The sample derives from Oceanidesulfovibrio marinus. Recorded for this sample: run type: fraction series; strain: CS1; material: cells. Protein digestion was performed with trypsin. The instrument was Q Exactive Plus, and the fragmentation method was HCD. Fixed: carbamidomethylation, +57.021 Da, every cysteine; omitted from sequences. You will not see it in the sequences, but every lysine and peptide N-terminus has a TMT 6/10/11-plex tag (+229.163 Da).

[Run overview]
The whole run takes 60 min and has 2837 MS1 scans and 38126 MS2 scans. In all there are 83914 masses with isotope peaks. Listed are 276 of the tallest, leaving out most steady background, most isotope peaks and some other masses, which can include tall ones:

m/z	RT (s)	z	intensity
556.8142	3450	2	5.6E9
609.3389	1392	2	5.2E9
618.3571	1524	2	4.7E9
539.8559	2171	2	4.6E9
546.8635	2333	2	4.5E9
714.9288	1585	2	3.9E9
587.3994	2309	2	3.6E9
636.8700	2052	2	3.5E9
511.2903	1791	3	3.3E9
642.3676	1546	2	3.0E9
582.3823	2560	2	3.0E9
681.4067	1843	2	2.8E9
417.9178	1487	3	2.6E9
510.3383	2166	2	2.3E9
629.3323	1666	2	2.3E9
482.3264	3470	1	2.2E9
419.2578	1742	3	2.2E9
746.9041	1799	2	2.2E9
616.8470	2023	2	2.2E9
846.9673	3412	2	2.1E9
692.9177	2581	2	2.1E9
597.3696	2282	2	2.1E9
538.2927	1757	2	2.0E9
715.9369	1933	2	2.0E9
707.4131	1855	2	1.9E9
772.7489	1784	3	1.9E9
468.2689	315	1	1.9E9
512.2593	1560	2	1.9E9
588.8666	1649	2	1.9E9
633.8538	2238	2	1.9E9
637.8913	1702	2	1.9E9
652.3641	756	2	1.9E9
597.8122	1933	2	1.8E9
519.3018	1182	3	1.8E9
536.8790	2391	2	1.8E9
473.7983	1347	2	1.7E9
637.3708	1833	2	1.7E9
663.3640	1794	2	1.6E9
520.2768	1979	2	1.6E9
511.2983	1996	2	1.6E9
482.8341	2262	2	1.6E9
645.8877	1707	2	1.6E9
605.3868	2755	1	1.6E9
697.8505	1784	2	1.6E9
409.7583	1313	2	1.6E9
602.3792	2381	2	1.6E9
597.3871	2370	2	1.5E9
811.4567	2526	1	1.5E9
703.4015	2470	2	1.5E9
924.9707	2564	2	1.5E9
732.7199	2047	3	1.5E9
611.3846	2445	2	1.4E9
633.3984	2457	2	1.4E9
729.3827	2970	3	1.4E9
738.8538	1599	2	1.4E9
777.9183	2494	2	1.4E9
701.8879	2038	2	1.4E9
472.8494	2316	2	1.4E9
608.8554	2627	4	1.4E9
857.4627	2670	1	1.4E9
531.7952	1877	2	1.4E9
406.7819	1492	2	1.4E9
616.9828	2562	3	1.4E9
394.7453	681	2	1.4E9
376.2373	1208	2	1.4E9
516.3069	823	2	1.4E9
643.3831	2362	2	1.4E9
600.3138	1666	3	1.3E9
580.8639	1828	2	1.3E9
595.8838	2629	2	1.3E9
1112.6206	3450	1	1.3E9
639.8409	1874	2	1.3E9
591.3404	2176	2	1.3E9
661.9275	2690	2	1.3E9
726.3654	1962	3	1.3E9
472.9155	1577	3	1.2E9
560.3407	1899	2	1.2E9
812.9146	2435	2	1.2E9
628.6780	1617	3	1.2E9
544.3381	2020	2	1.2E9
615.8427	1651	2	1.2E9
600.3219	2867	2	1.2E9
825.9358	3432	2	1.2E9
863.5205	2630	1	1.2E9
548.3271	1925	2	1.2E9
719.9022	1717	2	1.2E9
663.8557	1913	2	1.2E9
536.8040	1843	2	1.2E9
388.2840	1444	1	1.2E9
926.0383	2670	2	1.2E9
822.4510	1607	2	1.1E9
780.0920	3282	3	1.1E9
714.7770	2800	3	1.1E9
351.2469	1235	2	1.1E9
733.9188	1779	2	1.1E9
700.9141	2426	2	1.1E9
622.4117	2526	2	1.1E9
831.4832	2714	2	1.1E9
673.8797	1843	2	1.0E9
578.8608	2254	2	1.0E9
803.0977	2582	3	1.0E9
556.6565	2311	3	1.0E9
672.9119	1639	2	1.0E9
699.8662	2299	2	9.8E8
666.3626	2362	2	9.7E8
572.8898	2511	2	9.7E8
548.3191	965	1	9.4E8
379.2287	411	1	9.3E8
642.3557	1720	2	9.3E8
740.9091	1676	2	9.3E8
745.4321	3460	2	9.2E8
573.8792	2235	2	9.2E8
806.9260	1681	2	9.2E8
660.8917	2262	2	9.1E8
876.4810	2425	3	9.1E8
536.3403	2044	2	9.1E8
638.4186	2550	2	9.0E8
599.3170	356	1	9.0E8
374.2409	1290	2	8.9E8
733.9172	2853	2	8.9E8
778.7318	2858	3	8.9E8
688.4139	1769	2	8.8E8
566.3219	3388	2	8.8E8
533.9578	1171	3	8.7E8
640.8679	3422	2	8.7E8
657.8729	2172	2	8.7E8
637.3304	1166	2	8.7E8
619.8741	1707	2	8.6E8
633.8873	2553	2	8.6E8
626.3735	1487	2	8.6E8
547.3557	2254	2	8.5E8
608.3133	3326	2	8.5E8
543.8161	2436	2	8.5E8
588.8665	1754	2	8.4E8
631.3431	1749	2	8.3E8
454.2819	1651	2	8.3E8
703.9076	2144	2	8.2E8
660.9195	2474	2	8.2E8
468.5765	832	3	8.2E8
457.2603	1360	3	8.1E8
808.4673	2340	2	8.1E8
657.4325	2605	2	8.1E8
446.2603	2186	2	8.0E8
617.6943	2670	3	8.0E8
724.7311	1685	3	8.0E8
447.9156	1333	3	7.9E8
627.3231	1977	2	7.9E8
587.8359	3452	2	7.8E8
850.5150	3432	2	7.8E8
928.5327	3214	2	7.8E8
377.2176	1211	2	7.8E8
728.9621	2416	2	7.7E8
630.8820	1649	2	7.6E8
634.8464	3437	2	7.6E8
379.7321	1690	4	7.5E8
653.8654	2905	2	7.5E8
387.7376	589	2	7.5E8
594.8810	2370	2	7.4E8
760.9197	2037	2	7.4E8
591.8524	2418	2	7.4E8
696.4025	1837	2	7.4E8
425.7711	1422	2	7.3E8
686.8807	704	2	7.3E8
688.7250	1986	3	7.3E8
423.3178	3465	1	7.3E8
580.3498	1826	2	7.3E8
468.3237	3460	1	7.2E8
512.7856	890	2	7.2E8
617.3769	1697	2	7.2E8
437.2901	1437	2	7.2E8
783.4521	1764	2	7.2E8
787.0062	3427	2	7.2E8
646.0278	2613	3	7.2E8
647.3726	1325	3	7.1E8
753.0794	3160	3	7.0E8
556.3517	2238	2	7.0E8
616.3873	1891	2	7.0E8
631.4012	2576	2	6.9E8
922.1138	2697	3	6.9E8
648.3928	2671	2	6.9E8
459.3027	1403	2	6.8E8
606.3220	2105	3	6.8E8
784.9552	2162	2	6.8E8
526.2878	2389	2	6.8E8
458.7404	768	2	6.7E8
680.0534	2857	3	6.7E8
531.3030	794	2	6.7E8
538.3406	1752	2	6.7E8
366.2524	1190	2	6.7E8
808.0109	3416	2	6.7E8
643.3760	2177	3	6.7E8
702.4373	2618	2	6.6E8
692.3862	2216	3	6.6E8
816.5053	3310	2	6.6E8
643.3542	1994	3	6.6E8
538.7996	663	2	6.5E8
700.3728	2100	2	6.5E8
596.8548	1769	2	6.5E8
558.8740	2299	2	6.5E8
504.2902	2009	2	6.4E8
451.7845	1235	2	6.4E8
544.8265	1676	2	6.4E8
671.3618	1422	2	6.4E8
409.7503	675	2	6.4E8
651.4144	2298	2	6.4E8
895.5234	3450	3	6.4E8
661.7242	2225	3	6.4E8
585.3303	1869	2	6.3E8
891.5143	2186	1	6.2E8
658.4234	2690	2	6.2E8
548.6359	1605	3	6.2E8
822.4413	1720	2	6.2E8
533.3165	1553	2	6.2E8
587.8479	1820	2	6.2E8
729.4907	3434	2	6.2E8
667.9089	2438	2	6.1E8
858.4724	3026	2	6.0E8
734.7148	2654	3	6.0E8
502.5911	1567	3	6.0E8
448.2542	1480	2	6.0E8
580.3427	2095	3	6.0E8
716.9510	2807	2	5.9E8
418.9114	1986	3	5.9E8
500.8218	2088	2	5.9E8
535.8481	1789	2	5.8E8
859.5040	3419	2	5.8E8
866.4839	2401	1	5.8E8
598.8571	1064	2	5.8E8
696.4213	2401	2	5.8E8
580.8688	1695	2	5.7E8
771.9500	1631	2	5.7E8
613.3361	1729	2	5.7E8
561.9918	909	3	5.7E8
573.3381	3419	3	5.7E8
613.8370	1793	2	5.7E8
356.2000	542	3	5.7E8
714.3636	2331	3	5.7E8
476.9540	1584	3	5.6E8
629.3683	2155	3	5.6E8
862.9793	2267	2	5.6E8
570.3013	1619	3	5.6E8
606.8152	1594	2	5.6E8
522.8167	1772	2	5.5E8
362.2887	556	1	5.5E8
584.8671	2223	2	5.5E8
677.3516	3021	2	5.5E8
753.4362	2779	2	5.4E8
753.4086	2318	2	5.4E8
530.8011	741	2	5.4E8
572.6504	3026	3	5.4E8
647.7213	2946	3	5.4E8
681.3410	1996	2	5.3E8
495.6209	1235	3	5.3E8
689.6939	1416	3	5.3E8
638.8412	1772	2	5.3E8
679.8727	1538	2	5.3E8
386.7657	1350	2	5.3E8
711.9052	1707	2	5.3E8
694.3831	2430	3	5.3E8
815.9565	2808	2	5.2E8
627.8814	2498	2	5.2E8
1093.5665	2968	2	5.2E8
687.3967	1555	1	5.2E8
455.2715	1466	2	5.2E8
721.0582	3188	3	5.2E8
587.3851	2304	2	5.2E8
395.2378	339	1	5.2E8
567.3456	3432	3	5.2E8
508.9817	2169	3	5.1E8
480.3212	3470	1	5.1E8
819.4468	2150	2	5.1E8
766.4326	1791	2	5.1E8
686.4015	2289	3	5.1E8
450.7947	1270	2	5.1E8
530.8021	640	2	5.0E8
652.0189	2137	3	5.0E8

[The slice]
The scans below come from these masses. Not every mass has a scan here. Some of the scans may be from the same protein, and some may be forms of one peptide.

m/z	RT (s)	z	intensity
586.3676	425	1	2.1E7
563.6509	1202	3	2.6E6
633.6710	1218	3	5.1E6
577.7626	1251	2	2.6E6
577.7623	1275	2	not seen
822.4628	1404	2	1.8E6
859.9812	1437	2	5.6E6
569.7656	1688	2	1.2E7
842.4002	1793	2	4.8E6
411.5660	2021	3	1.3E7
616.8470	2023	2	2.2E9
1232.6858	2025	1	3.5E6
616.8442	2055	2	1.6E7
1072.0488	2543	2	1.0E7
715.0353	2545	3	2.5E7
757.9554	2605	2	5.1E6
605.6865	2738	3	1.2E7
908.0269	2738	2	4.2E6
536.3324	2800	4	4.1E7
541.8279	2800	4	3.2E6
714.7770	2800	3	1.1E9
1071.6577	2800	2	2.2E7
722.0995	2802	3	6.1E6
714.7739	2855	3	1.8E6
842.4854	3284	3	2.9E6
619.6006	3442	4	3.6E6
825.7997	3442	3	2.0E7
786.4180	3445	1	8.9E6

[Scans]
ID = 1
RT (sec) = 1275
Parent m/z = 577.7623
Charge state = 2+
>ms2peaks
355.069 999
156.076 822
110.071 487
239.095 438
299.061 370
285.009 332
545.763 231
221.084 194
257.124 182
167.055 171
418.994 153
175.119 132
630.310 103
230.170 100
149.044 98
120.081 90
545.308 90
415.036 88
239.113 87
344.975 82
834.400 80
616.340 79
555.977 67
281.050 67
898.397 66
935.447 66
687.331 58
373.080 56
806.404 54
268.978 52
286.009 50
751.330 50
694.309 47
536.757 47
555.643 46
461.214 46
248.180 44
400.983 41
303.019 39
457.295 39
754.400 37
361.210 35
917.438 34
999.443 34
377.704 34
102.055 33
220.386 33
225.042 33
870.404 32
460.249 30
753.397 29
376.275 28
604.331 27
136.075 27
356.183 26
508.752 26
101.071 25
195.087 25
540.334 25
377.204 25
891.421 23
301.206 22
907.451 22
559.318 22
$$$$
Fragment ions: 156.076 -> y1 +H | 257.124 -> y2 +T | 461.214 -> y4 +GF | 361.210 -> b1 +M | 694.309 -> b4 +M(ox)AD | 751.330 -> b5 +G | 898.397 -> b6 +F | 999.443 -> b7 +T | 239.113 -> y2-18 | 630.310 -> b4-64 | 687.331 -> b5-64 | 834.400 -> b6-64 | 935.447 -> b7-64 | 870.404 -> a6 | 545.763 -> precursor-64(2+) | 110.071 -> imm. H | 120.081 -> imm. F | 230.170 -> tag ion
ID: MM(ox)ADGFTH, 0.55; else M(ox)MADGFTH, 0.40
Source protein: Sirohydrochlorin cobaltochelatase (E8L03_07730, A0ABX6NDZ4)

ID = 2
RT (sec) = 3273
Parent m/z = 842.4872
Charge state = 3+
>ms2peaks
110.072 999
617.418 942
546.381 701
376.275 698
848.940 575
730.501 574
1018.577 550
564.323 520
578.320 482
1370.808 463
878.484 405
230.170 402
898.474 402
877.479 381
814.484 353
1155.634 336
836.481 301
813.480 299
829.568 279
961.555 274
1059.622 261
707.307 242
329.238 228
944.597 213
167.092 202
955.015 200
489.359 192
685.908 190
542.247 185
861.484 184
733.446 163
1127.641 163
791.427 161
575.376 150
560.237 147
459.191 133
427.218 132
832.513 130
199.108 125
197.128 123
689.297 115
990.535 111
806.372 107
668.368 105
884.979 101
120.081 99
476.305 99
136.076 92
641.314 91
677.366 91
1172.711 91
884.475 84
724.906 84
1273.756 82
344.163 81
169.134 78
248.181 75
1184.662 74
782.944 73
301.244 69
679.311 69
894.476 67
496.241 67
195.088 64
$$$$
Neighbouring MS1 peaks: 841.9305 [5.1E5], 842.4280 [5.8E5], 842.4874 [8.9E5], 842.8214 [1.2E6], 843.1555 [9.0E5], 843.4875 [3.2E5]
Fragment ions: 376.275 -> y1 +K | 489.359 -> y2 +L | 546.381 -> y3 +G | 617.418 -> y4 +A | 730.501 -> y5 +I | 829.568 -> y6 +V | 944.597 -> y7 +D | 1059.622 -> y8 +D | 1172.711 -> y9 +L | 1273.756 -> y10 +T | 1370.808 -> y11 +P | 685.908 -> y11(2+) | 782.944 -> y13(2+) +GH | 329.238 -> b1 +V | 476.305 -> b2 +F | 575.376 -> b3 +V | 733.446 -> b5 +GT | 832.513 -> b6 +V | 961.555 -> b7 +E | 1018.577 -> b8 +G | 1155.634 -> b9 +H | 578.320 -> b9(2+) | 677.366 -> b11(2+) +PT | 791.427 -> b13(2+) +LD | 848.940 -> b14(2+) +D | 898.474 -> b15(2+) +V | 955.015 -> b16(2+) +I | 990.535 -> b17(2+) +A | 668.368 -> b11-18(2+) | 724.906 -> b12-18(2+) | 301.244 -> a1 | 1127.641 -> a9 | 836.481 -> precursor-18(3+) | 167.092 -> int(GH-28) | 195.088 -> int(GH) | 199.108 -> int(PT) | 427.218 -> int(PTLD) | 542.247 -> int(PTLDD) | 641.314 -> int(PTLDDV) | 110.072 -> imm. H | 120.081 -> imm. F | 230.170 -> tag ion
ID: VFVGTVEGHPTLDDVIAGLK, 0.99
Source protein: Sirohydrochlorin cobaltochelatase (E8L03_07730, A0ABX6NDZ4)

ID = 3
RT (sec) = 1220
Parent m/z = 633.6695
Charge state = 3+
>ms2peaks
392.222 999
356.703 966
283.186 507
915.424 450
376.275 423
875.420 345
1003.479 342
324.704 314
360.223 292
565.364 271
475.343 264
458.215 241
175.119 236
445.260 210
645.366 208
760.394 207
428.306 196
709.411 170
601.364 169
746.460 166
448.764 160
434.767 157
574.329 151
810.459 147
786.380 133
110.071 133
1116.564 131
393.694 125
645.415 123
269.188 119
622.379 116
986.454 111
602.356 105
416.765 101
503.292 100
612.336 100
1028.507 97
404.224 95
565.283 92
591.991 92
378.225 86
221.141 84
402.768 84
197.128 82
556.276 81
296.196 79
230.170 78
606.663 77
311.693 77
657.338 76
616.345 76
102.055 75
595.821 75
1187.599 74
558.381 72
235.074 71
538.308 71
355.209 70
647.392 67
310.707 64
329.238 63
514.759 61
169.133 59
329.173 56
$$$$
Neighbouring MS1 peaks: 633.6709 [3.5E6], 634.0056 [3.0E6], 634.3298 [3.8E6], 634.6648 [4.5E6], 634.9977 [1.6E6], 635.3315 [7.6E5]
Fragment ions: 175.119 -> y1 +R | 404.224 -> y3 +QT | 503.292 -> y4 +V | 574.329 -> y5 +A | 645.366 -> y6 +A | 760.394 -> y7 +D | 875.420 -> y8 +D | 1003.479 -> y9 +Q | 1116.564 -> y10 +L | 1187.599 -> y11 +A | 329.238 -> b1 +V | 428.306 -> b2 +V | 565.364 -> b3 +H | 283.186 -> b3(2+) | 356.703 -> b4(2+) +M(ox) | 392.222 -> b5(2+) +A | 448.764 -> b6(2+) +L | 986.454 -> y9-17 | 612.336 -> precursor-64(3+) | 110.071 -> imm. H | 230.170 -> tag ion
ID: VVHM(ox)ALQDDAAVQTR, 0.99
Source protein: RNA-binding protein KhpB (khpB, A0A6P1ZNG0)

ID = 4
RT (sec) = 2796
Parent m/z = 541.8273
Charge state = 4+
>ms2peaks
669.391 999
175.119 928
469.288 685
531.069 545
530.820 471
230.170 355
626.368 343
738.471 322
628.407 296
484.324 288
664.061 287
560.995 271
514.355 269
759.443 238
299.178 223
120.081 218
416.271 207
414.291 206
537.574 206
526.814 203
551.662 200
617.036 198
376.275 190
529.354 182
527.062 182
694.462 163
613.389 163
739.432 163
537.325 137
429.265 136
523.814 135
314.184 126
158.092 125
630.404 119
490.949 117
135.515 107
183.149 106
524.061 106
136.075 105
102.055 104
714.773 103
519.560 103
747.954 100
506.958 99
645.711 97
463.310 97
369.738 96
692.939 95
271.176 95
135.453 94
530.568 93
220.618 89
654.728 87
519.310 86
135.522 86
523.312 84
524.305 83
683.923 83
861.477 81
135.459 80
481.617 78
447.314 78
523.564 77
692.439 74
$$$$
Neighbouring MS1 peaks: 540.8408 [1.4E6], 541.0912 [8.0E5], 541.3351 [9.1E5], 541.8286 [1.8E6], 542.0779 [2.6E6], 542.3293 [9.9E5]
Fragment ions: 175.119 -> y1 +R | 484.324 -> y4 +PVL | 694.462 -> y6 +PI | 628.407 -> y9(2+) +GFK | 692.439 -> y10(2+) +Q | 416.271 -> b2 +SV | 529.354 -> b3 +L | 630.404 -> b4 +T | 158.092 -> y1-17 | 271.176 -> y2-17 | 683.923 -> y10-17(2+) | 759.443 -> y11-17(2+) | 537.325 -> precursor-18(4+) | 537.574 -> precursor-17(4+) | 120.081 -> imm. F | 230.170 -> tag ion | 692.939 -> y10(2+) M+1
ID: SVLTEQGFKPIPVLR and a sodium ion in place of a proton (+21.982 Da), position not fixed by the fragments, 0.90
Source protein: Sirohydrochlorin cobaltochelatase (E8L03_07730, A0ABX6NDZ4)

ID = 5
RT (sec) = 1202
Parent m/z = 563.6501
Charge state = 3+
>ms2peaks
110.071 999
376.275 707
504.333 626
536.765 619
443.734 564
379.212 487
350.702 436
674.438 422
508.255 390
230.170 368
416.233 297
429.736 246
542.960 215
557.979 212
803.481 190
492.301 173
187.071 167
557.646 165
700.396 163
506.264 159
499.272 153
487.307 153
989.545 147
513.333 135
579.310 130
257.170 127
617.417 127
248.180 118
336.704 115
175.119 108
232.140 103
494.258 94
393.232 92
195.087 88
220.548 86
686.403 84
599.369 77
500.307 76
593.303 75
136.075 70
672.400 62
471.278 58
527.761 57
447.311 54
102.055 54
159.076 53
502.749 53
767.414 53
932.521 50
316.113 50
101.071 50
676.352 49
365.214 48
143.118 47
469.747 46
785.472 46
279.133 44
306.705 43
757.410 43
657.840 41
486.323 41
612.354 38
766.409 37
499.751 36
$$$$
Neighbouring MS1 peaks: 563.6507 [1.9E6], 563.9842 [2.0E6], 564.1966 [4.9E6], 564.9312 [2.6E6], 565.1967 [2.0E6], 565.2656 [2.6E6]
Fragment ions: 376.275 -> y1 +K | 504.333 -> y2 +Q | 617.417 -> y3 +L | 674.438 -> y4 +G | 803.481 -> y5 +E | 932.521 -> y6 +E | 989.545 -> y7 +G | 393.232 -> b1 +Y | 492.301 -> b2 +V | 700.396 -> b4 +AH | 350.702 -> b4(2+) | 757.410 -> b5 +G | 379.212 -> b5(2+) | 443.734 -> b6(2+) +E | 508.255 -> b7(2+) +E | 536.765 -> b8(2+) +G | 593.303 -> b9(2+) +L | 486.323 -> y2-18 | 487.307 -> y2-17 | 785.472 -> y5-18 | 527.761 -> b8-18(2+) | 672.400 -> a4 | 557.646 -> precursor-18(3+) | 557.979 -> precursor-17(3+) | 159.076 -> int(GE-28) | 187.071 -> int(GE) | 195.087 -> int(HG) | 316.113 -> int(GEE) | 101.071 -> imm. Q | 102.055 -> imm. E | 110.071 -> imm. H | 136.075 -> imm. Y | 230.170 -> tag ion
ID: YVAHGEEGLQK, 0.99
Source protein: Dolichyl-diphosphooligosaccharide--protein glycosyltransferase (DQK91_07610, A0A6P1ZKD3)

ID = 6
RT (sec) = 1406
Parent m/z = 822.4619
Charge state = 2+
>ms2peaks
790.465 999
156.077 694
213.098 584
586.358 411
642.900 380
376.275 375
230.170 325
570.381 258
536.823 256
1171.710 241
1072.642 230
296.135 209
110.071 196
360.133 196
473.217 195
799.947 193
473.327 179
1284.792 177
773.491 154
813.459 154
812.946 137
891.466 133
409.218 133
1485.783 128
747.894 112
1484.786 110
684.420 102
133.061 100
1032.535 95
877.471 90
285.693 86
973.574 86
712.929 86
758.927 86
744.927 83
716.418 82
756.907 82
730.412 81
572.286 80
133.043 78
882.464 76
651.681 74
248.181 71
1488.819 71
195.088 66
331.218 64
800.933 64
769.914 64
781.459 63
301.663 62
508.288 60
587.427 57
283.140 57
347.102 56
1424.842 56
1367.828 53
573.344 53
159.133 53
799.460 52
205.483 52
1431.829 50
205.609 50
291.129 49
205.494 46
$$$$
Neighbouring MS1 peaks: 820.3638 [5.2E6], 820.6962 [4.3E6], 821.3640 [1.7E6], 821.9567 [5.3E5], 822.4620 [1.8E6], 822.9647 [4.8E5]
Fragment ions: 156.077 -> y1 +H | 213.098 -> y2 +G | 360.133 -> y3 +M(ox) | 473.217 -> y4 +L | 572.286 -> y5 +V | 587.427 -> b1 +K | 773.491 -> b3 +AD | 973.574 -> b5 +EA | 1072.642 -> b6 +V | 536.823 -> b6(2+) | 1171.710 -> b7 +V | 586.358 -> b7(2+) | 1284.792 -> b8 +L | 642.900 -> b8(2+) | 1431.829 -> b9 +M(ox) | 716.418 -> b9(2+) | 744.927 -> b10(2+) +G | 195.088 -> y2-18 | 296.135 -> y3-64 | 409.218 -> y4-64 | 508.288 -> y5-64 | 1367.828 -> b9-64 | 1424.842 -> b10-64 | 790.465 -> precursor-64(2+) | 813.459 -> precursor-18(2+) | 110.071 -> imm. H | 230.170 -> tag ion
ID: KADEAVVLM(ox)GH, 0.99
Source protein: Sirohydrochlorin cobaltochelatase (E8L03_07730, A0ABX6NDZ4)

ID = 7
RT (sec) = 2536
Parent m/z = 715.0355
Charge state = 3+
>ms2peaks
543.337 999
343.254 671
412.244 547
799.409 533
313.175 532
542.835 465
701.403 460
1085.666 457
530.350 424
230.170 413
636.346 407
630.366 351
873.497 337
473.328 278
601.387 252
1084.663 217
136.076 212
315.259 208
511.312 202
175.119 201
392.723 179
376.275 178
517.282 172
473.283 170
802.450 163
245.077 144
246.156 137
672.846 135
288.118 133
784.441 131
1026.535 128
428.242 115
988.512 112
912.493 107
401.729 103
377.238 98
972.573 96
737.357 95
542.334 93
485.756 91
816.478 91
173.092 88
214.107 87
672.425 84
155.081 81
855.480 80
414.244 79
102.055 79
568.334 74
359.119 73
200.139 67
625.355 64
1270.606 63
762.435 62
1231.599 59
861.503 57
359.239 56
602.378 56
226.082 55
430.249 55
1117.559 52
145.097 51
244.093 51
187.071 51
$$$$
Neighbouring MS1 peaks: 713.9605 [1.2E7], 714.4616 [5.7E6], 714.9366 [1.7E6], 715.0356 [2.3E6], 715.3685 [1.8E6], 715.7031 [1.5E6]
Fragment ions: 175.119 -> y1 +R | 246.156 -> y2 +A | 359.239 -> y3 +I | 473.283 -> y4 +N | 636.346 -> y5 +Y | 799.409 -> y6 +Y | 912.493 -> y7 +L | 1026.535 -> y8 +N | 1270.606 -> y10 +DE | 430.249 -> b2 +AE | 517.282 -> b3 +S | 630.366 -> b4 +L | 701.403 -> b5 +A | 802.450 -> b6 +T | 988.512 -> b8 +AD | 1117.559 -> b9 +E | 1231.599 -> b10 +N | 412.244 -> b2-18 | 784.441 -> b6-18 | 855.480 -> b7-18 | 288.118 -> int(TAD) | 359.119 -> int(DEN) | 102.055 -> imm. E | 136.076 -> imm. Y | 230.170 -> tag ion
ID: AESLATADENLYYNIAR, 0.99
Source protein: Tetratricopeptide repeat protein (DQK91_20635, A0A6P1ZCB6)

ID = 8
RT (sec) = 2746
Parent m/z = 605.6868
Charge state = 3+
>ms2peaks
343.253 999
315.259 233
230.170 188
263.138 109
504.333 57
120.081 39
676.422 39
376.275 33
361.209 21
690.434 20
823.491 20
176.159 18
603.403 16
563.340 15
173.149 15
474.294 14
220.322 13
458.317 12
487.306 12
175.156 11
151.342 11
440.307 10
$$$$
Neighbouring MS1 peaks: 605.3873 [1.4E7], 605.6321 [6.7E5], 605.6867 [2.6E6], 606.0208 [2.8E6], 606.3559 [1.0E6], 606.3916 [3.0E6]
Fragment ions: 376.275 -> y1 +K | 504.333 -> y2 +Q | 603.403 -> y3 +V | 690.434 -> y4 +S | 343.253 -> b1 +I | 563.340 -> b3 +YG | 676.422 -> b4 +I | 823.491 -> b5 +F | 487.306 -> y2-17 | 315.259 -> a1 | 120.081 -> imm. F | 230.170 -> tag ion
ID: IYGIFSSQSVQK, 0.99
Source protein: Tetratricopeptide repeat protein (DQK91_20635, A0A6P1ZCB6)

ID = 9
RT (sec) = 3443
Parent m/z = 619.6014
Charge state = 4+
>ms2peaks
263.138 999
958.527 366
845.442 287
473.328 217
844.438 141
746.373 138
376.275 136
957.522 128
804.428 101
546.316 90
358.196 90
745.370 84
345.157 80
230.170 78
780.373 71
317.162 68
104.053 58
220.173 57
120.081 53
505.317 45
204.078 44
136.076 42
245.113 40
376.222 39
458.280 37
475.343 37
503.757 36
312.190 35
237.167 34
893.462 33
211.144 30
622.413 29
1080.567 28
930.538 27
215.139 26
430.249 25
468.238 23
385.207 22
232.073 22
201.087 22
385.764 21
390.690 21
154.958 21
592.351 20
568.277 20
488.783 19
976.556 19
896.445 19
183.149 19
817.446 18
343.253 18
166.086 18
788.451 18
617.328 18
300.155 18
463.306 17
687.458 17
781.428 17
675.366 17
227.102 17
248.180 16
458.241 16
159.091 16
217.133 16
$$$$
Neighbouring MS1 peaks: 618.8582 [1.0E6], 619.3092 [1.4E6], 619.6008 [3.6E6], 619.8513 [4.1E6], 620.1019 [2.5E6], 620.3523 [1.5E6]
Fragment ions: 376.275 -> y1 +K | 473.328 -> y2 +P | 237.167 -> y2(2+) | 687.458 -> y4 +TL | 343.253 -> b1 +L | 804.428 -> b6 | 104.053 -> imm. M | 230.170 -> tag ion
ID: LSTSADMAEVADAIIATLPK, 0.85; else something unlisted, 0.15
Source protein: Sirohydrochlorin cobaltochelatase (E8L03_07730, A0ABX6NDZ4)

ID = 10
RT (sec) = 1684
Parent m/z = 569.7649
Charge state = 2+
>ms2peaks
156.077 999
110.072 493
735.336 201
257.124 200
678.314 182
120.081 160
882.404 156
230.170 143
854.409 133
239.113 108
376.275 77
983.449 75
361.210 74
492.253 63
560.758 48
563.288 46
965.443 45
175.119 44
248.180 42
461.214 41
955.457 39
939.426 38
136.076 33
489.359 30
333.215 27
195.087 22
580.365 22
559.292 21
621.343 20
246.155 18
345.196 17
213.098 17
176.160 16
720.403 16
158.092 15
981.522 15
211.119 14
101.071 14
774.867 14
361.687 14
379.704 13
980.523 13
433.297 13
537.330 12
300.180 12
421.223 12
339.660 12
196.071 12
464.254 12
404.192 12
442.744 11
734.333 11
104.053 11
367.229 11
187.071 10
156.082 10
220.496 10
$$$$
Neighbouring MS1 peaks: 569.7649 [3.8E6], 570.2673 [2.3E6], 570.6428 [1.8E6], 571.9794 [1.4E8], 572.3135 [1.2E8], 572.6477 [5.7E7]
Fragment ions: 156.077 -> y1 +H | 257.124 -> y2 +T | 404.192 -> y3 +F | 461.214 -> y4 +G | 361.210 -> b1 +M | 492.253 -> b2 +M | 563.288 -> b3 +A | 678.314 -> b4 +D | 735.336 -> b5 +G | 882.404 -> b6 +F | 983.449 -> b7 +T | 239.113 -> y2-18 | 965.443 -> b7-18 | 333.215 -> a1 | 464.254 -> a2 | 854.409 -> a6 | 955.457 -> a7 | 560.758 -> precursor-18(2+) | 187.071 -> int(AD) | 104.053 -> imm. M | 110.072 -> imm. H | 120.081 -> imm. F | 230.170 -> tag ion
ID: MMADGFTH, 0.99
Source protein: Sirohydrochlorin cobaltochelatase (E8L03_07730, A0ABX6NDZ4)

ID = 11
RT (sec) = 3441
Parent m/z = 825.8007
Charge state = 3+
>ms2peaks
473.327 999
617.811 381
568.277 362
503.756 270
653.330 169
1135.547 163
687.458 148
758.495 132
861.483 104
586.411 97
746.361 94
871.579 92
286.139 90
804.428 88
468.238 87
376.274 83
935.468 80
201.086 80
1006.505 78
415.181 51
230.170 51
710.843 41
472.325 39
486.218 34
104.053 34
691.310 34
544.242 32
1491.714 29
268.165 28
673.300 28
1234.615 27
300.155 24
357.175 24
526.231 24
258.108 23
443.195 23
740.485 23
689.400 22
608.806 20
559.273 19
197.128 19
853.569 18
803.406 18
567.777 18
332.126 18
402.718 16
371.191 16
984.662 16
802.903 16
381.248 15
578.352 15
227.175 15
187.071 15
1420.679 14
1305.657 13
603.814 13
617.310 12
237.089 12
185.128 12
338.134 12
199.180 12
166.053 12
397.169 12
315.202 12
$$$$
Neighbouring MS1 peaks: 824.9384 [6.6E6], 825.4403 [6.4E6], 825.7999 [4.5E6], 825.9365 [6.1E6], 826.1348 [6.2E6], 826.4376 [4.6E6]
Same neutral mass as scan 9, in a different charge state and at about the same time. Recurring here: that scan's b6, y1, y2 and y4.
Fragment ions: 376.274 -> y1 +K | 473.327 -> y2 +P | 586.411 -> y3 +L | 687.458 -> y4 +T | 758.495 -> y5 +A | 871.579 -> y6 +I | 984.662 -> y7 +I | 689.400 -> b5 | 804.428 -> b6 +D | 935.468 -> b7 +M | 1006.505 -> b8 +A | 1135.547 -> b9 +E | 1234.615 -> b10 +V | 1305.657 -> b11 +A | 1420.679 -> b12 +D | 1491.714 -> b13 +A | 740.485 -> y5-18 | 853.569 -> y6-18 | 185.128 -> int(AI) | 187.071 -> int(AD) | 199.180 -> int(II-28) | 201.086 -> int(AE) | 227.175 -> int(II) | 258.108 -> int(ADA) | 286.139 -> int(VAD) | 300.155 -> int(AEV) | 332.126 -> int(MAE) | 357.175 -> int(VADA) | 371.191 -> int(AEVA) | 415.181 -> int(EVAD) | 104.053 -> imm. M | 230.170 -> tag ion
ID: LSTSADMAEVADAIIATLPK, 0.99
Source protein: Sirohydrochlorin cobaltochelatase (E8L03_07730, A0ABX6NDZ4)

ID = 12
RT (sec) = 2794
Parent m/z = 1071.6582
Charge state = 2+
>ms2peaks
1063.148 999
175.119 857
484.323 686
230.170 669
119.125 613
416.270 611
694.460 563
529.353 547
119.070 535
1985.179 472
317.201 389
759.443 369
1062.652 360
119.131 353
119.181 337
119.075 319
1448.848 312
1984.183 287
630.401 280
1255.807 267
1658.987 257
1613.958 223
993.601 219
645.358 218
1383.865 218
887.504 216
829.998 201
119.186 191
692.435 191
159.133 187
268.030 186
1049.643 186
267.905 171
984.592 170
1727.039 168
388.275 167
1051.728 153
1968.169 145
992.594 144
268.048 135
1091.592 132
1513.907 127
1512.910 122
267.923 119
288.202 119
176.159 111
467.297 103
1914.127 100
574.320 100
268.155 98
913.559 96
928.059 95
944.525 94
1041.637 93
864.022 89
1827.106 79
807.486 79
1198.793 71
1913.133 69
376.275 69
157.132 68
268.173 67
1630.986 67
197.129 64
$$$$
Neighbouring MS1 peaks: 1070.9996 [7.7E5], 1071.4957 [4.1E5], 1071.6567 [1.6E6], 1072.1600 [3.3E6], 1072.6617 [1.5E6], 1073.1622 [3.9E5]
Relative to scan 4, this peptide measures about 21.98 Da lighter. The peaks in common include that scan's b2, b3, b4, y1, y4, y6 and y10(2+).
Fragment ions: 175.119 -> y1 +R | 288.202 -> y2 +L | 484.323 -> y4 +PV | 694.460 -> y6 +PI | 1198.793 -> y8 +FK | 1255.807 -> y9 +G | 1383.865 -> y10 +Q | 692.435 -> y10(2+) | 1512.910 -> y11 +E | 1613.958 -> y12 +T | 807.486 -> y12(2+) | 1727.039 -> y13 +L | 864.022 -> y13(2+) | 913.559 -> y14(2+) +V | 317.201 -> b1 +S | 416.270 -> b2 +V | 529.353 -> b3 +L | 630.401 -> b4 +T | 759.443 -> b5 +E | 887.504 -> b6 +Q | 944.525 -> b7 +G | 1091.592 -> b8 +F | 1448.848 -> b9 +K | 1658.987 -> b11 +PI | 829.998 -> b11(2+) | 928.059 -> b13(2+) +PV | 984.592 -> b14(2+) +L | 467.297 -> y4-17 | 388.275 -> a2 | 1630.986 -> a11 | 1062.652 -> precursor-18(2+) | 1063.148 -> precursor-17(2+) | 197.129 -> int(PV) | 230.170 -> tag ion | 1513.907 -> y11 M+1
ID: SVLTEQGFKPIPVLR, 0.99
Source protein: Sirohydrochlorin cobaltochelatase (E8L03_07730, A0ABX6NDZ4)

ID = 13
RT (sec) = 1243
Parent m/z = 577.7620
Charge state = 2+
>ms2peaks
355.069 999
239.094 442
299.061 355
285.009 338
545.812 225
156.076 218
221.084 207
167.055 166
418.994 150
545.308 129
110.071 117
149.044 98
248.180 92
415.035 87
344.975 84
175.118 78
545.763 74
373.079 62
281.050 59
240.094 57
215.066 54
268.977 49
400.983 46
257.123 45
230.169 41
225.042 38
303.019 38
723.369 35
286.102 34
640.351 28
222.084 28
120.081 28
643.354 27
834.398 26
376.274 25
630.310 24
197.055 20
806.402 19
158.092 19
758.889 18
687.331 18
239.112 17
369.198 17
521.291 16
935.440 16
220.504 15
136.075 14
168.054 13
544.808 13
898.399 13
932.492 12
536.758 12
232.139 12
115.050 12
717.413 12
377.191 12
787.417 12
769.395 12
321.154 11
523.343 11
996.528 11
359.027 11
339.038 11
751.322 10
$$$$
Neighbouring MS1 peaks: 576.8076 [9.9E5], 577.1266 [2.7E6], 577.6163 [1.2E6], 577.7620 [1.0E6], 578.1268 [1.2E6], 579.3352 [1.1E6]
Fragment ions: 156.076 -> y1 +H | 257.123 -> y2 +T | 751.322 -> b5 | 898.399 -> b6 +F | 239.112 -> y2-18 | 630.310 -> b4-64 | 687.331 -> b5-64 | 834.398 -> b6-64 | 545.763 -> precursor-64(2+) | 110.071 -> imm. H | 120.081 -> imm. F | 230.169 -> tag ion
ID: M(ox)MADGFTH, 0.15; else MM(ox)ADGFTH, 0.10; else something unlisted, 0.75
Source protein: Sirohydrochlorin cobaltochelatase (E8L03_07730, A0ABX6NDZ4), if the peptide is right

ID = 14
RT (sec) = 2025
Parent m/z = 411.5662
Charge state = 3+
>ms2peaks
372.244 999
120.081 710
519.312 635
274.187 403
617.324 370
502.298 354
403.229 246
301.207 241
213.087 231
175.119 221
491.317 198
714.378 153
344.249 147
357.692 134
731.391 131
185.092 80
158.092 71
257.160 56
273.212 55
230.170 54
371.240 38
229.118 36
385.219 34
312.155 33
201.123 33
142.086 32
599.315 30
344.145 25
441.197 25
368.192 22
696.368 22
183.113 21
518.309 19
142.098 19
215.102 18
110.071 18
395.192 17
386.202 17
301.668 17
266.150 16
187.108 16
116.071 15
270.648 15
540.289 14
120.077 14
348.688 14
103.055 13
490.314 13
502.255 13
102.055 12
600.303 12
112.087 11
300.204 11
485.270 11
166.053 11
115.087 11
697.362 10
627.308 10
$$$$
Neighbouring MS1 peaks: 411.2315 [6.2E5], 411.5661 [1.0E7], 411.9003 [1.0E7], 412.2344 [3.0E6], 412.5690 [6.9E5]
Fragment ions: 175.119 -> y1 +R | 274.187 -> y2 +V | 403.229 -> y3 +E | 502.298 -> y4 +V | 617.324 -> y5 +D | 714.378 -> y6 +P | 357.692 -> y6(2+) | 301.207 -> b1 +A | 372.244 -> b2 +A | 519.312 -> b3 +F | 731.391 -> b5 +PD | 158.092 -> y1-17 | 257.160 -> y2-17 | 385.219 -> y3-18 | 386.202 -> y3-17 | 485.270 -> y4-17 | 599.315 -> y5-18 | 600.303 -> y5-17 | 696.368 -> y6-18 | 348.688 -> y6-18(2+) | 273.212 -> a1 | 344.249 -> a2 | 491.317 -> a3 | 185.092 -> int(PD-28) | 187.108 -> int(DV-28) | 201.123 -> int(VE-28) | 213.087 -> int(PD) | 215.102 -> int(DV) | 229.118 -> int(VE) | 312.155 -> int(PDV) | 344.145 -> int(DVE) | 441.197 -> int(PDVE) | 102.055 -> imm. E | 112.087 -> imm. R-17 | 120.081 -> imm. F | 230.170 -> tag ion
ID: AAFPDVEVR, 0.99
Source protein: Sirohydrochlorin cobaltochelatase (E8L03_07730, A0ABX6NDZ4)

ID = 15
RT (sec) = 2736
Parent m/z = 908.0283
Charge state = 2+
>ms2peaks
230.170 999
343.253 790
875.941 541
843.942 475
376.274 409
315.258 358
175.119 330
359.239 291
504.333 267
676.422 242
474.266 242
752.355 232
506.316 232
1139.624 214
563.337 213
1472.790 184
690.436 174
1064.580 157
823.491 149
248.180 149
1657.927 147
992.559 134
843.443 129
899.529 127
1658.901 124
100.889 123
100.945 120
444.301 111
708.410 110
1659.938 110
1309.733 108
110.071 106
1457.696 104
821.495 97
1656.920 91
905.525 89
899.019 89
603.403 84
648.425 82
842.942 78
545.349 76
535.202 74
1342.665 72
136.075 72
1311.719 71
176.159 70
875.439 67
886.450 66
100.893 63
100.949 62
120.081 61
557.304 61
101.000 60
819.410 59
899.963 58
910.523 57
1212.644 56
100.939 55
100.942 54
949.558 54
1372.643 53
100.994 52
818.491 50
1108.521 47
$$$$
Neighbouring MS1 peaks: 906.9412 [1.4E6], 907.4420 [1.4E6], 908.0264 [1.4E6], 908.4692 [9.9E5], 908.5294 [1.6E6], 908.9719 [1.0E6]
Same neutral mass as scan 8, in a different charge state and at about the same time. Recurring here: scan 8's b1, b3, b4, b5, y1, y2, y3 and y4.
Fragment ions: 376.274 -> y1 +K | 504.333 -> y2 +Q | 603.403 -> y3 +V | 690.436 -> y4 +S | 818.491 -> y5 +Q | 905.525 -> y6 +S | 992.559 -> y7 +S | 1139.624 -> y8 +F | 1309.733 -> y10 +GI | 1472.790 -> y11 +Y | 343.253 -> b1 +I | 506.316 -> b2 +Y | 563.337 -> b3 +G | 676.422 -> b4 +I | 823.491 -> b5 +F | 910.523 -> b6 +S | 1212.644 -> b9 +SQS | 1311.719 -> b10 +V | 315.258 -> a1 | 648.425 -> a4 | 899.019 -> precursor-18(2+) | 120.081 -> imm. F | 136.075 -> imm. Y | 230.170 -> tag ion | 899.529 -> precursor-18(2+) M+1
ID: IYGIFSSQSVQK, 0.99
Source protein: Tetratricopeptide repeat protein (DQK91_20635, A0A6P1ZCB6)
Probable co-eluting peptide: LTTYIQDYDDIAR, 2+, precursor 908.47. Ions: 175.119 -> y1 | 359.239 -> y3 | 444.301 -> b2 | 474.266 -> y4 | 545.349 -> b3 | 708.410 -> b4 | 752.355 -> y6 | 821.495 -> b5 | 949.558 -> b6 | 1064.580 -> b7 | 1108.521 -> y9 | 1342.665 -> b9 | 1372.643 -> y11 | 1457.696 -> b10

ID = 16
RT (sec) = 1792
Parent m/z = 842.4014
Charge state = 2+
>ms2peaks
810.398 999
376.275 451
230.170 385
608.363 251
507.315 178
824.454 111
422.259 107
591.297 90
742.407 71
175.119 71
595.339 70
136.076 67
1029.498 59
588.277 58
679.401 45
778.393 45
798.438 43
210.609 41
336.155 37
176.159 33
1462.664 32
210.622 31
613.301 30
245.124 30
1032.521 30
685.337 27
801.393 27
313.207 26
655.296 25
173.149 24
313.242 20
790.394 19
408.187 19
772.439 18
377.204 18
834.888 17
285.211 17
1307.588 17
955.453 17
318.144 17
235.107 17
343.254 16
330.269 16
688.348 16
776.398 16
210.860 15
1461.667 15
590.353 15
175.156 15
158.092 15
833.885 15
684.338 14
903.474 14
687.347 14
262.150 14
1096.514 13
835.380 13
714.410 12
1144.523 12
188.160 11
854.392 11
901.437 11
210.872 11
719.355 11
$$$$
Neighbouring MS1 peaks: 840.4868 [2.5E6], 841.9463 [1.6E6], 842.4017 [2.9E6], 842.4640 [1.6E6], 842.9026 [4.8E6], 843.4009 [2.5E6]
Fragment ions: 175.119 -> y1 +R | 262.150 -> y2 +S | 588.277 -> y4 +YY | 901.437 -> y7 +ALE | 1029.498 -> y8 +Q | 1144.523 -> y9 +D | 1307.588 -> y10 +Y | 377.204 -> b1 +M(ox) | 655.296 -> b3 +YD | 854.392 -> b5 +QA | 1096.514 -> b7 +LE | 158.092 -> y1-17 | 245.124 -> y2-17 | 408.187 -> y3-17 | 591.297 -> b3-64 | 719.355 -> b4-64 | 790.394 -> b5-64 | 903.474 -> b6-64 | 1032.521 -> b7-64 | 810.398 -> precursor-64(2+) | 833.885 -> precursor-17(2+) | 136.076 -> imm. Y | 230.170 -> tag ion
ID: M(ox)YDQALEYYSR, 0.90
Source protein: Tetratricopeptide repeat protein (DQK91_20635, A0A6P1ZCB6)

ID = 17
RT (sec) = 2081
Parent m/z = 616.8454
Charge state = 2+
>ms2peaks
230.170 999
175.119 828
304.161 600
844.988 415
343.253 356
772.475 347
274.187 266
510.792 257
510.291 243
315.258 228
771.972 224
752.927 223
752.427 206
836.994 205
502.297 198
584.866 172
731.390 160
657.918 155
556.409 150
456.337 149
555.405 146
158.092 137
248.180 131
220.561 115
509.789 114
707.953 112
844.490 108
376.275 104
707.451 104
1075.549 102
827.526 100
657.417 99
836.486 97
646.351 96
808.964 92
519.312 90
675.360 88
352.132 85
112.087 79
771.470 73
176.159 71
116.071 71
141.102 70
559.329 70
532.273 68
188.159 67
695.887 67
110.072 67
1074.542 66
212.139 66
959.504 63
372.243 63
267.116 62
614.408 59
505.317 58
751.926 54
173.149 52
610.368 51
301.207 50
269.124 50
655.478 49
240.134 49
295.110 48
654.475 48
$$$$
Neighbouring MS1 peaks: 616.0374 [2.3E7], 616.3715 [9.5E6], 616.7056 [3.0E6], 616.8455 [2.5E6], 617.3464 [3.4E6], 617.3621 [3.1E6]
The same neutral mass as scan 14, in a different charge state. Recurring here: that scan's b1, b2, b3, b5, y1, y2 and y4.
Fragment ions: 175.119 -> y1 +R | 274.187 -> y2 +V | 502.297 -> y4 +VE | 301.207 -> b1 +A | 372.243 -> b2 +A | 519.312 -> b3 +F | 731.390 -> b5 +PD | 959.504 -> b7 +VE | 158.092 -> y1-17 | 112.087 -> imm. R-17 | 230.170 -> tag ion
ID: AAFPDVEVR, 0.99
Source protein: Sirohydrochlorin cobaltochelatase (E8L03_07730, A0ABX6NDZ4)

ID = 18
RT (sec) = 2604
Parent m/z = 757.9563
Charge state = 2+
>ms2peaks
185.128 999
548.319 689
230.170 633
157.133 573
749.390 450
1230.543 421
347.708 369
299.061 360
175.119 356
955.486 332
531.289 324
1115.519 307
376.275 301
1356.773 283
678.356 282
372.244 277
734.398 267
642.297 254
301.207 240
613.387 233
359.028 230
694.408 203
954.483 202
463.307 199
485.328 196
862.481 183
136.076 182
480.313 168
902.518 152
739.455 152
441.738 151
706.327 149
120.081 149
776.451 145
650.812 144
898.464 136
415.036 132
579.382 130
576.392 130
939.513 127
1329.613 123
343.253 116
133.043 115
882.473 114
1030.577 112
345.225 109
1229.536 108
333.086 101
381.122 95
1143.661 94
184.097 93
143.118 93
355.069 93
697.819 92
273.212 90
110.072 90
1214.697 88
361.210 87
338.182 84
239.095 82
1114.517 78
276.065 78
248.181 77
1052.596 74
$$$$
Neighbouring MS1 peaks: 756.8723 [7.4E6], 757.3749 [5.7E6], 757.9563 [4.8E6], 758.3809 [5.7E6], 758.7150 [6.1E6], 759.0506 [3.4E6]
Fragment ions: 376.275 -> y1 +K | 463.307 -> y2 +S | 576.392 -> y3 +L | 739.455 -> y4 +Y | 902.518 -> y5 +Y | 1030.577 -> y6 +Q | 1143.661 -> y7 +L | 1214.697 -> y8 +A | 301.207 -> b1 +A | 372.244 -> b2 +A | 485.328 -> b3 +L | 613.387 -> b4 +Q | 776.451 -> b5 +Y | 939.513 -> b6 +Y | 1052.596 -> b7 +L | 273.212 -> a1 | 136.076 -> imm. Y | 230.170 -> tag ion
ID: AALQYYLSK, 0.99
Source protein: Sirohydrochlorin cobaltochelatase (E8L03_07730, A0ABX6NDZ4)

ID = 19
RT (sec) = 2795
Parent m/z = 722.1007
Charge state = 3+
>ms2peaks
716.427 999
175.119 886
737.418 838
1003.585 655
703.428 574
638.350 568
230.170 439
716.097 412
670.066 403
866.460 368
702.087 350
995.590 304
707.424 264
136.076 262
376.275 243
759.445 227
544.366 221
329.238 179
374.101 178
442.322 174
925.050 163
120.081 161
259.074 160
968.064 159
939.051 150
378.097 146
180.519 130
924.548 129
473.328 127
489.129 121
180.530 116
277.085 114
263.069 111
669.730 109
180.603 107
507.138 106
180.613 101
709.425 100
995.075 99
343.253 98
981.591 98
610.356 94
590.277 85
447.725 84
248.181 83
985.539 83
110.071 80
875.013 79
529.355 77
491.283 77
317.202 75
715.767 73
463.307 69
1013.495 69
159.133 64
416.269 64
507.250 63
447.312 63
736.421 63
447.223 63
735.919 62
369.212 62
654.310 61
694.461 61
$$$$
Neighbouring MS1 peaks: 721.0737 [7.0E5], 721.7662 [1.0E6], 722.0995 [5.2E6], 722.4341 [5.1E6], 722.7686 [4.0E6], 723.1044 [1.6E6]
Fragment ions: none made
ID: no confident match

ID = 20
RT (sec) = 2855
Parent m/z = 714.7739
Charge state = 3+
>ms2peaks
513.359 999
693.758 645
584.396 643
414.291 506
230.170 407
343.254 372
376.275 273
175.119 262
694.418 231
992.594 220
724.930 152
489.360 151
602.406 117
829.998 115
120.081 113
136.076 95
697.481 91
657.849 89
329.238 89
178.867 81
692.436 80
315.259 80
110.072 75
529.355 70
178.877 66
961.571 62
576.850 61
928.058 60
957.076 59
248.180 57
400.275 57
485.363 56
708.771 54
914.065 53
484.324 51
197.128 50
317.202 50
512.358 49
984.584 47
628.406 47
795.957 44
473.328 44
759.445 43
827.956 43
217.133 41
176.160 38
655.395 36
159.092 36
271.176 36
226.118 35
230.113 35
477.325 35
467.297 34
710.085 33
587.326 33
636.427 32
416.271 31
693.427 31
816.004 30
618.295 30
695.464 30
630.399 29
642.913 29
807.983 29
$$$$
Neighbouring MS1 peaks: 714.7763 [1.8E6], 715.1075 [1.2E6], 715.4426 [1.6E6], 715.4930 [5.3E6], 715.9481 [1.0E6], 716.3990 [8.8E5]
Same neutral mass as scan 12, at another charge. Shared peaks include scan 12's b3, b4, b5, b11(2+), b13(2+), y1, y4 and y10(2+).
Fragment ions: 175.119 -> y1 +R | 484.324 -> y4 +PVL | 628.406 -> y9(2+) | 692.436 -> y10(2+) +Q | 317.202 -> b1 +S | 416.271 -> b2 +V | 529.355 -> b3 +L | 630.399 -> b4 +T | 759.445 -> b5 +E | 724.930 -> b9(2+) | 829.998 -> b11(2+) +PI | 928.058 -> b13(2+) +PV | 271.176 -> y2-17 | 467.297 -> y4-17 | 602.406 -> a4 | 708.771 -> precursor-18(3+) | 120.081 -> imm. F | 230.170 -> tag ion
ID: SVLTEQGFKPIPVLR, 0.99
Source protein: Sirohydrochlorin cobaltochelatase (E8L03_07730, A0ABX6NDZ4)

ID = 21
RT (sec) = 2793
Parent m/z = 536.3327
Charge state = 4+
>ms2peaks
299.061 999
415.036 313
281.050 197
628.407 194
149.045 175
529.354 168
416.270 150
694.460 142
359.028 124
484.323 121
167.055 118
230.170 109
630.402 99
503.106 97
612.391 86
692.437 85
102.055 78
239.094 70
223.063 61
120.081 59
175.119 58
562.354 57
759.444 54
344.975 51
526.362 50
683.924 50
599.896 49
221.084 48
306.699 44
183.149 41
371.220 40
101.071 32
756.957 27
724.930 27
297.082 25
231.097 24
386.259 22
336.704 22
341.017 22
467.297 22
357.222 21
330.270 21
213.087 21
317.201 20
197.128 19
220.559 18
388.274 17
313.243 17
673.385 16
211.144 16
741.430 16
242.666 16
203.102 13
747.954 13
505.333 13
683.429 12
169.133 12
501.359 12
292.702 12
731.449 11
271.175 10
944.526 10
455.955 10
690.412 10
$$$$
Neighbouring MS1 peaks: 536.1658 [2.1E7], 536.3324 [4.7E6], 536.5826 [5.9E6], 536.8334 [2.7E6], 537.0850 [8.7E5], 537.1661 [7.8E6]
The same neutral mass as scan 12, in a different charge state and at about the same time. The peaks in common include that scan's b3, b4, b5, b7, y1, y4, y6 and y10(2+).
Fragment ions: 175.119 -> y1 +R | 484.323 -> y4 +PVL | 242.666 -> y4(2+) | 694.460 -> y6 +PI | 526.362 -> y7(2+) +K | 599.896 -> y8(2+) +F | 628.407 -> y9(2+) +G | 692.437 -> y10(2+) +Q | 756.957 -> y11(2+) +E | 317.201 -> b1 +S | 416.270 -> b2 +V | 529.354 -> b3 +L | 630.402 -> b4 +T | 759.444 -> b5 +E | 944.526 -> b7 +QG | 724.930 -> b9(2+) +FK | 271.175 -> y2-17 | 467.297 -> y4-17 | 683.924 -> y10-17(2+) | 747.954 -> y11-18(2+) | 612.391 -> b4-18 | 741.430 -> b5-18 | 388.274 -> a2 | 501.359 -> a3 | 731.449 -> a5 | 562.354 -> int(GFK) | 690.412 -> int(QGFK) | 101.071 -> imm. Q | 102.055 -> imm. E | 120.081 -> imm. F | 230.170 -> tag ion
ID: SVLTEQGFKPIPVLR, 0.99
Source protein: Sirohydrochlorin cobaltochelatase (E8L03_07730, A0ABX6NDZ4)

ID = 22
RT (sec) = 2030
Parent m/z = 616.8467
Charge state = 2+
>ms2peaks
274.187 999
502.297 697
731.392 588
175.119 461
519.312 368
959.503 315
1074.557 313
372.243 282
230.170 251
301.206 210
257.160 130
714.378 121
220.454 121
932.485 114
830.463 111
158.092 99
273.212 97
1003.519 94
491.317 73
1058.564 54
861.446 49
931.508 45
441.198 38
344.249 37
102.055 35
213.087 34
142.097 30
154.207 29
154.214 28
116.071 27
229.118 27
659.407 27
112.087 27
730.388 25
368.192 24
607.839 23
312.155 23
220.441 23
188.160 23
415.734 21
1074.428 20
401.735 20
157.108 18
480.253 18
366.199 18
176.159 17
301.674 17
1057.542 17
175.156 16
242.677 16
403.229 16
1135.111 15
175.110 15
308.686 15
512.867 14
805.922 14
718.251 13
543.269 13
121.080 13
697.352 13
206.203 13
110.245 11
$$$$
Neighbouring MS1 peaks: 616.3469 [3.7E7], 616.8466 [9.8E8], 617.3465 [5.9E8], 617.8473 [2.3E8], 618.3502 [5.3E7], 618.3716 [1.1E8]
The same neutral mass as scan 14, in a different charge state and at about the same time. Recurring here: that scan's b2, b3, b5, y1, y2, y3, y4 and y6.
Fragment ions: 175.119 -> y1 +R | 274.187 -> y2 +V | 403.229 -> y3 +E | 502.297 -> y4 +V | 714.378 -> y6 +PD | 861.446 -> y7 +F | 932.485 -> y8 +A | 301.206 -> b1 +A | 372.243 -> b2 +A | 519.312 -> b3 +F | 731.392 -> b5 +PD | 830.463 -> b6 +V | 959.503 -> b7 +E | 1058.564 -> b8 +V | 157.108 -> y1-18 | 158.092 -> y1-17 | 257.160 -> y2-17 | 697.352 -> y6-17 | 273.212 -> a1 | 344.249 -> a2 | 491.317 -> a3 | 931.508 -> a7 | 607.839 -> precursor-18(2+) | 213.087 -> int(PD) | 229.118 -> int(VE) | 312.155 -> int(PDV) | 441.198 -> int(PDVE) | 102.055 -> imm. E | 112.087 -> imm. R-17 | 230.170 -> tag ion
ID: AAFPDVEVR, 0.99
Source protein: Sirohydrochlorin cobaltochelatase (E8L03_07730, A0ABX6NDZ4)

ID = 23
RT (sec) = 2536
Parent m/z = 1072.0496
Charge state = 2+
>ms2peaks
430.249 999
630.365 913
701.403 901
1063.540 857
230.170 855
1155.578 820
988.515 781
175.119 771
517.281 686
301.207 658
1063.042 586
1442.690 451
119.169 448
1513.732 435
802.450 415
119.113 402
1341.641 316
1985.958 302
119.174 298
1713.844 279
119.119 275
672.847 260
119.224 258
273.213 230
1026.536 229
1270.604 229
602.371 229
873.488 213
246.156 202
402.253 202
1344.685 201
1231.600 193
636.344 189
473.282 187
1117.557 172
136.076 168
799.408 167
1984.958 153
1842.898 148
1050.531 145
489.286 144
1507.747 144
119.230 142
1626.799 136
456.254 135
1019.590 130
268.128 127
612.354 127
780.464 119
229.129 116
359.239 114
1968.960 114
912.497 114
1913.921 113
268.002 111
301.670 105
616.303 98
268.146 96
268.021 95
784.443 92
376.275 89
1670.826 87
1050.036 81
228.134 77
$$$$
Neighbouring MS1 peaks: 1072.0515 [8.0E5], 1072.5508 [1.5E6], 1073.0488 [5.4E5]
The same neutral mass as scan 7, at another charge and at about the same time. The peaks in common include scan 7's y2, y3, y4, y5, y6, y7, y8 and y10.
Fragment ions: 175.119 -> y1 +R | 246.156 -> y2 +A | 359.239 -> y3 +I | 473.282 -> y4 +N | 636.344 -> y5 +Y | 799.408 -> y6 +Y | 912.497 -> y7 +L | 1026.536 -> y8 +N | 1155.578 -> y9 +E | 1270.604 -> y10 +D | 1341.641 -> y11 +A | 1442.690 -> y12 +T | 1513.732 -> y13 +A | 1626.799 -> y14 +L | 1713.844 -> y15 +S | 1842.898 -> y16 +E | 301.207 -> b1 +A | 430.249 -> b2 +E | 517.281 -> b3 +S | 630.365 -> b4 +L | 701.403 -> b5 +A | 802.450 -> b6 +T | 873.488 -> b7 +A | 988.515 -> b8 +D | 1117.557 -> b9 +E | 1231.600 -> b10 +N | 1344.685 -> b11 +L | 1507.747 -> b12 +Y | 1968.960 -> b16 | 229.129 -> y2-17 | 456.254 -> y4-17 | 612.354 -> b4-18 | 784.443 -> b6-18 | 273.213 -> a1 | 402.253 -> a2 | 489.286 -> a3 | 602.371 -> a4 | 1063.042 -> precursor-18(2+) | 1063.540 -> precursor-17(2+) | 228.134 -> int(NL) | 136.076 -> imm. Y | 230.170 -> tag ion
ID: AESLATADENLYYNIAR, 0.99
Source protein: Tetratricopeptide repeat protein (DQK91_20635, A0A6P1ZCB6)

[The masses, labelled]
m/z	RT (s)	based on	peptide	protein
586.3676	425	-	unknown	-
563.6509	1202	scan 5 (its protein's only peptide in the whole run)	YVAHGEEGLQK	Dolichyl-diphosphooligosaccharide--protein glycosyltransferase (A0A6P1ZKD3) (rests on one peptide)
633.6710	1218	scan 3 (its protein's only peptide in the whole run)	VVHM(ox)ALQDDAAVQTR	khpB (rests on one peptide)
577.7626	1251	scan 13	M(ox)MADGFTH (only a guess)	Sirohydrochlorin cobaltochelatase (A0ABX6NDZ4), if the peptide is right
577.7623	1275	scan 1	MM(ox)ADGFTH (site uncertain)	Sirohydrochlorin cobaltochelatase (A0ABX6NDZ4)
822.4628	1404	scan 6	KADEAVVLM(ox)GH	Sirohydrochlorin cobaltochelatase (A0ABX6NDZ4)
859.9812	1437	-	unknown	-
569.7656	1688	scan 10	MMADGFTH	Sirohydrochlorin cobaltochelatase (A0ABX6NDZ4)
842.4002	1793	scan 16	M(ox)YDQALEYYSR	Tetratricopeptide repeat protein (A0A6P1ZCB6)
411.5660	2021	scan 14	AAFPDVEVR	Sirohydrochlorin cobaltochelatase (A0ABX6NDZ4)
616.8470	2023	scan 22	AAFPDVEVR	Sirohydrochlorin cobaltochelatase (A0ABX6NDZ4)
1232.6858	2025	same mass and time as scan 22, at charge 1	AAFPDVEVR	Sirohydrochlorin cobaltochelatase (A0ABX6NDZ4)
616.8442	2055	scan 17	AAFPDVEVR	Sirohydrochlorin cobaltochelatase (A0ABX6NDZ4)
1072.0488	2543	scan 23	AESLATADENLYYNIAR	Tetratricopeptide repeat protein (A0A6P1ZCB6)
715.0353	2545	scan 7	AESLATADENLYYNIAR	Tetratricopeptide repeat protein (A0A6P1ZCB6)
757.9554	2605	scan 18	AALQYYLSK	Sirohydrochlorin cobaltochelatase (A0ABX6NDZ4)
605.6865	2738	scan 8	IYGIFSSQSVQK	Tetratricopeptide repeat protein (A0A6P1ZCB6)
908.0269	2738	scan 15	IYGIFSSQSVQK	Tetratricopeptide repeat protein (A0A6P1ZCB6)
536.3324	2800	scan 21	SVLTEQGFKPIPVLR	Sirohydrochlorin cobaltochelatase (A0ABX6NDZ4)
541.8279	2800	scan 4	SVLTEQGFKPIPVLR, carrying a sodium ion in place of a proton (+21.982 Da) at an undetermined site	Sirohydrochlorin cobaltochelatase (A0ABX6NDZ4)
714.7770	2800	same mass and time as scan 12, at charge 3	SVLTEQGFKPIPVLR	Sirohydrochlorin cobaltochelatase (A0ABX6NDZ4)
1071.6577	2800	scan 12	SVLTEQGFKPIPVLR	Sirohydrochlorin cobaltochelatase (A0ABX6NDZ4)
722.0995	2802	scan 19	unknown	-
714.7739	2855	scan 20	SVLTEQGFKPIPVLR	Sirohydrochlorin cobaltochelatase (A0ABX6NDZ4)
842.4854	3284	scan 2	VFVGTVEGHPTLDDVIAGLK	Sirohydrochlorin cobaltochelatase (A0ABX6NDZ4)
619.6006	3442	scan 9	LSTSADMAEVADAIIATLPK	Sirohydrochlorin cobaltochelatase (A0ABX6NDZ4)
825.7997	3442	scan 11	LSTSADMAEVADAIIATLPK	Sirohydrochlorin cobaltochelatase (A0ABX6NDZ4)
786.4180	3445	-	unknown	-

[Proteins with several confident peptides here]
- Scans 1, 2, 4, 6, 9, 10, 11, 12, 14, 17, 18, 20, 21 and 22: 7 peptides of Sirohydrochlorin cobaltochelatase (E8L03_07730, A0ABX6NDZ4). These scans cover residues 72-80, 110-117, 158-177, 180-190, 201-209, 214-233 and 267-281 of its 305 residues. Scan 13 may belong here too.
- Scans 7, 8, 15, 16 and 23: 3 peptides of Tetratricopeptide repeat protein (DQK91_20635, A0A6P1ZCB6). These scans cover residues 34-45 and 203-230 of its 302 residues.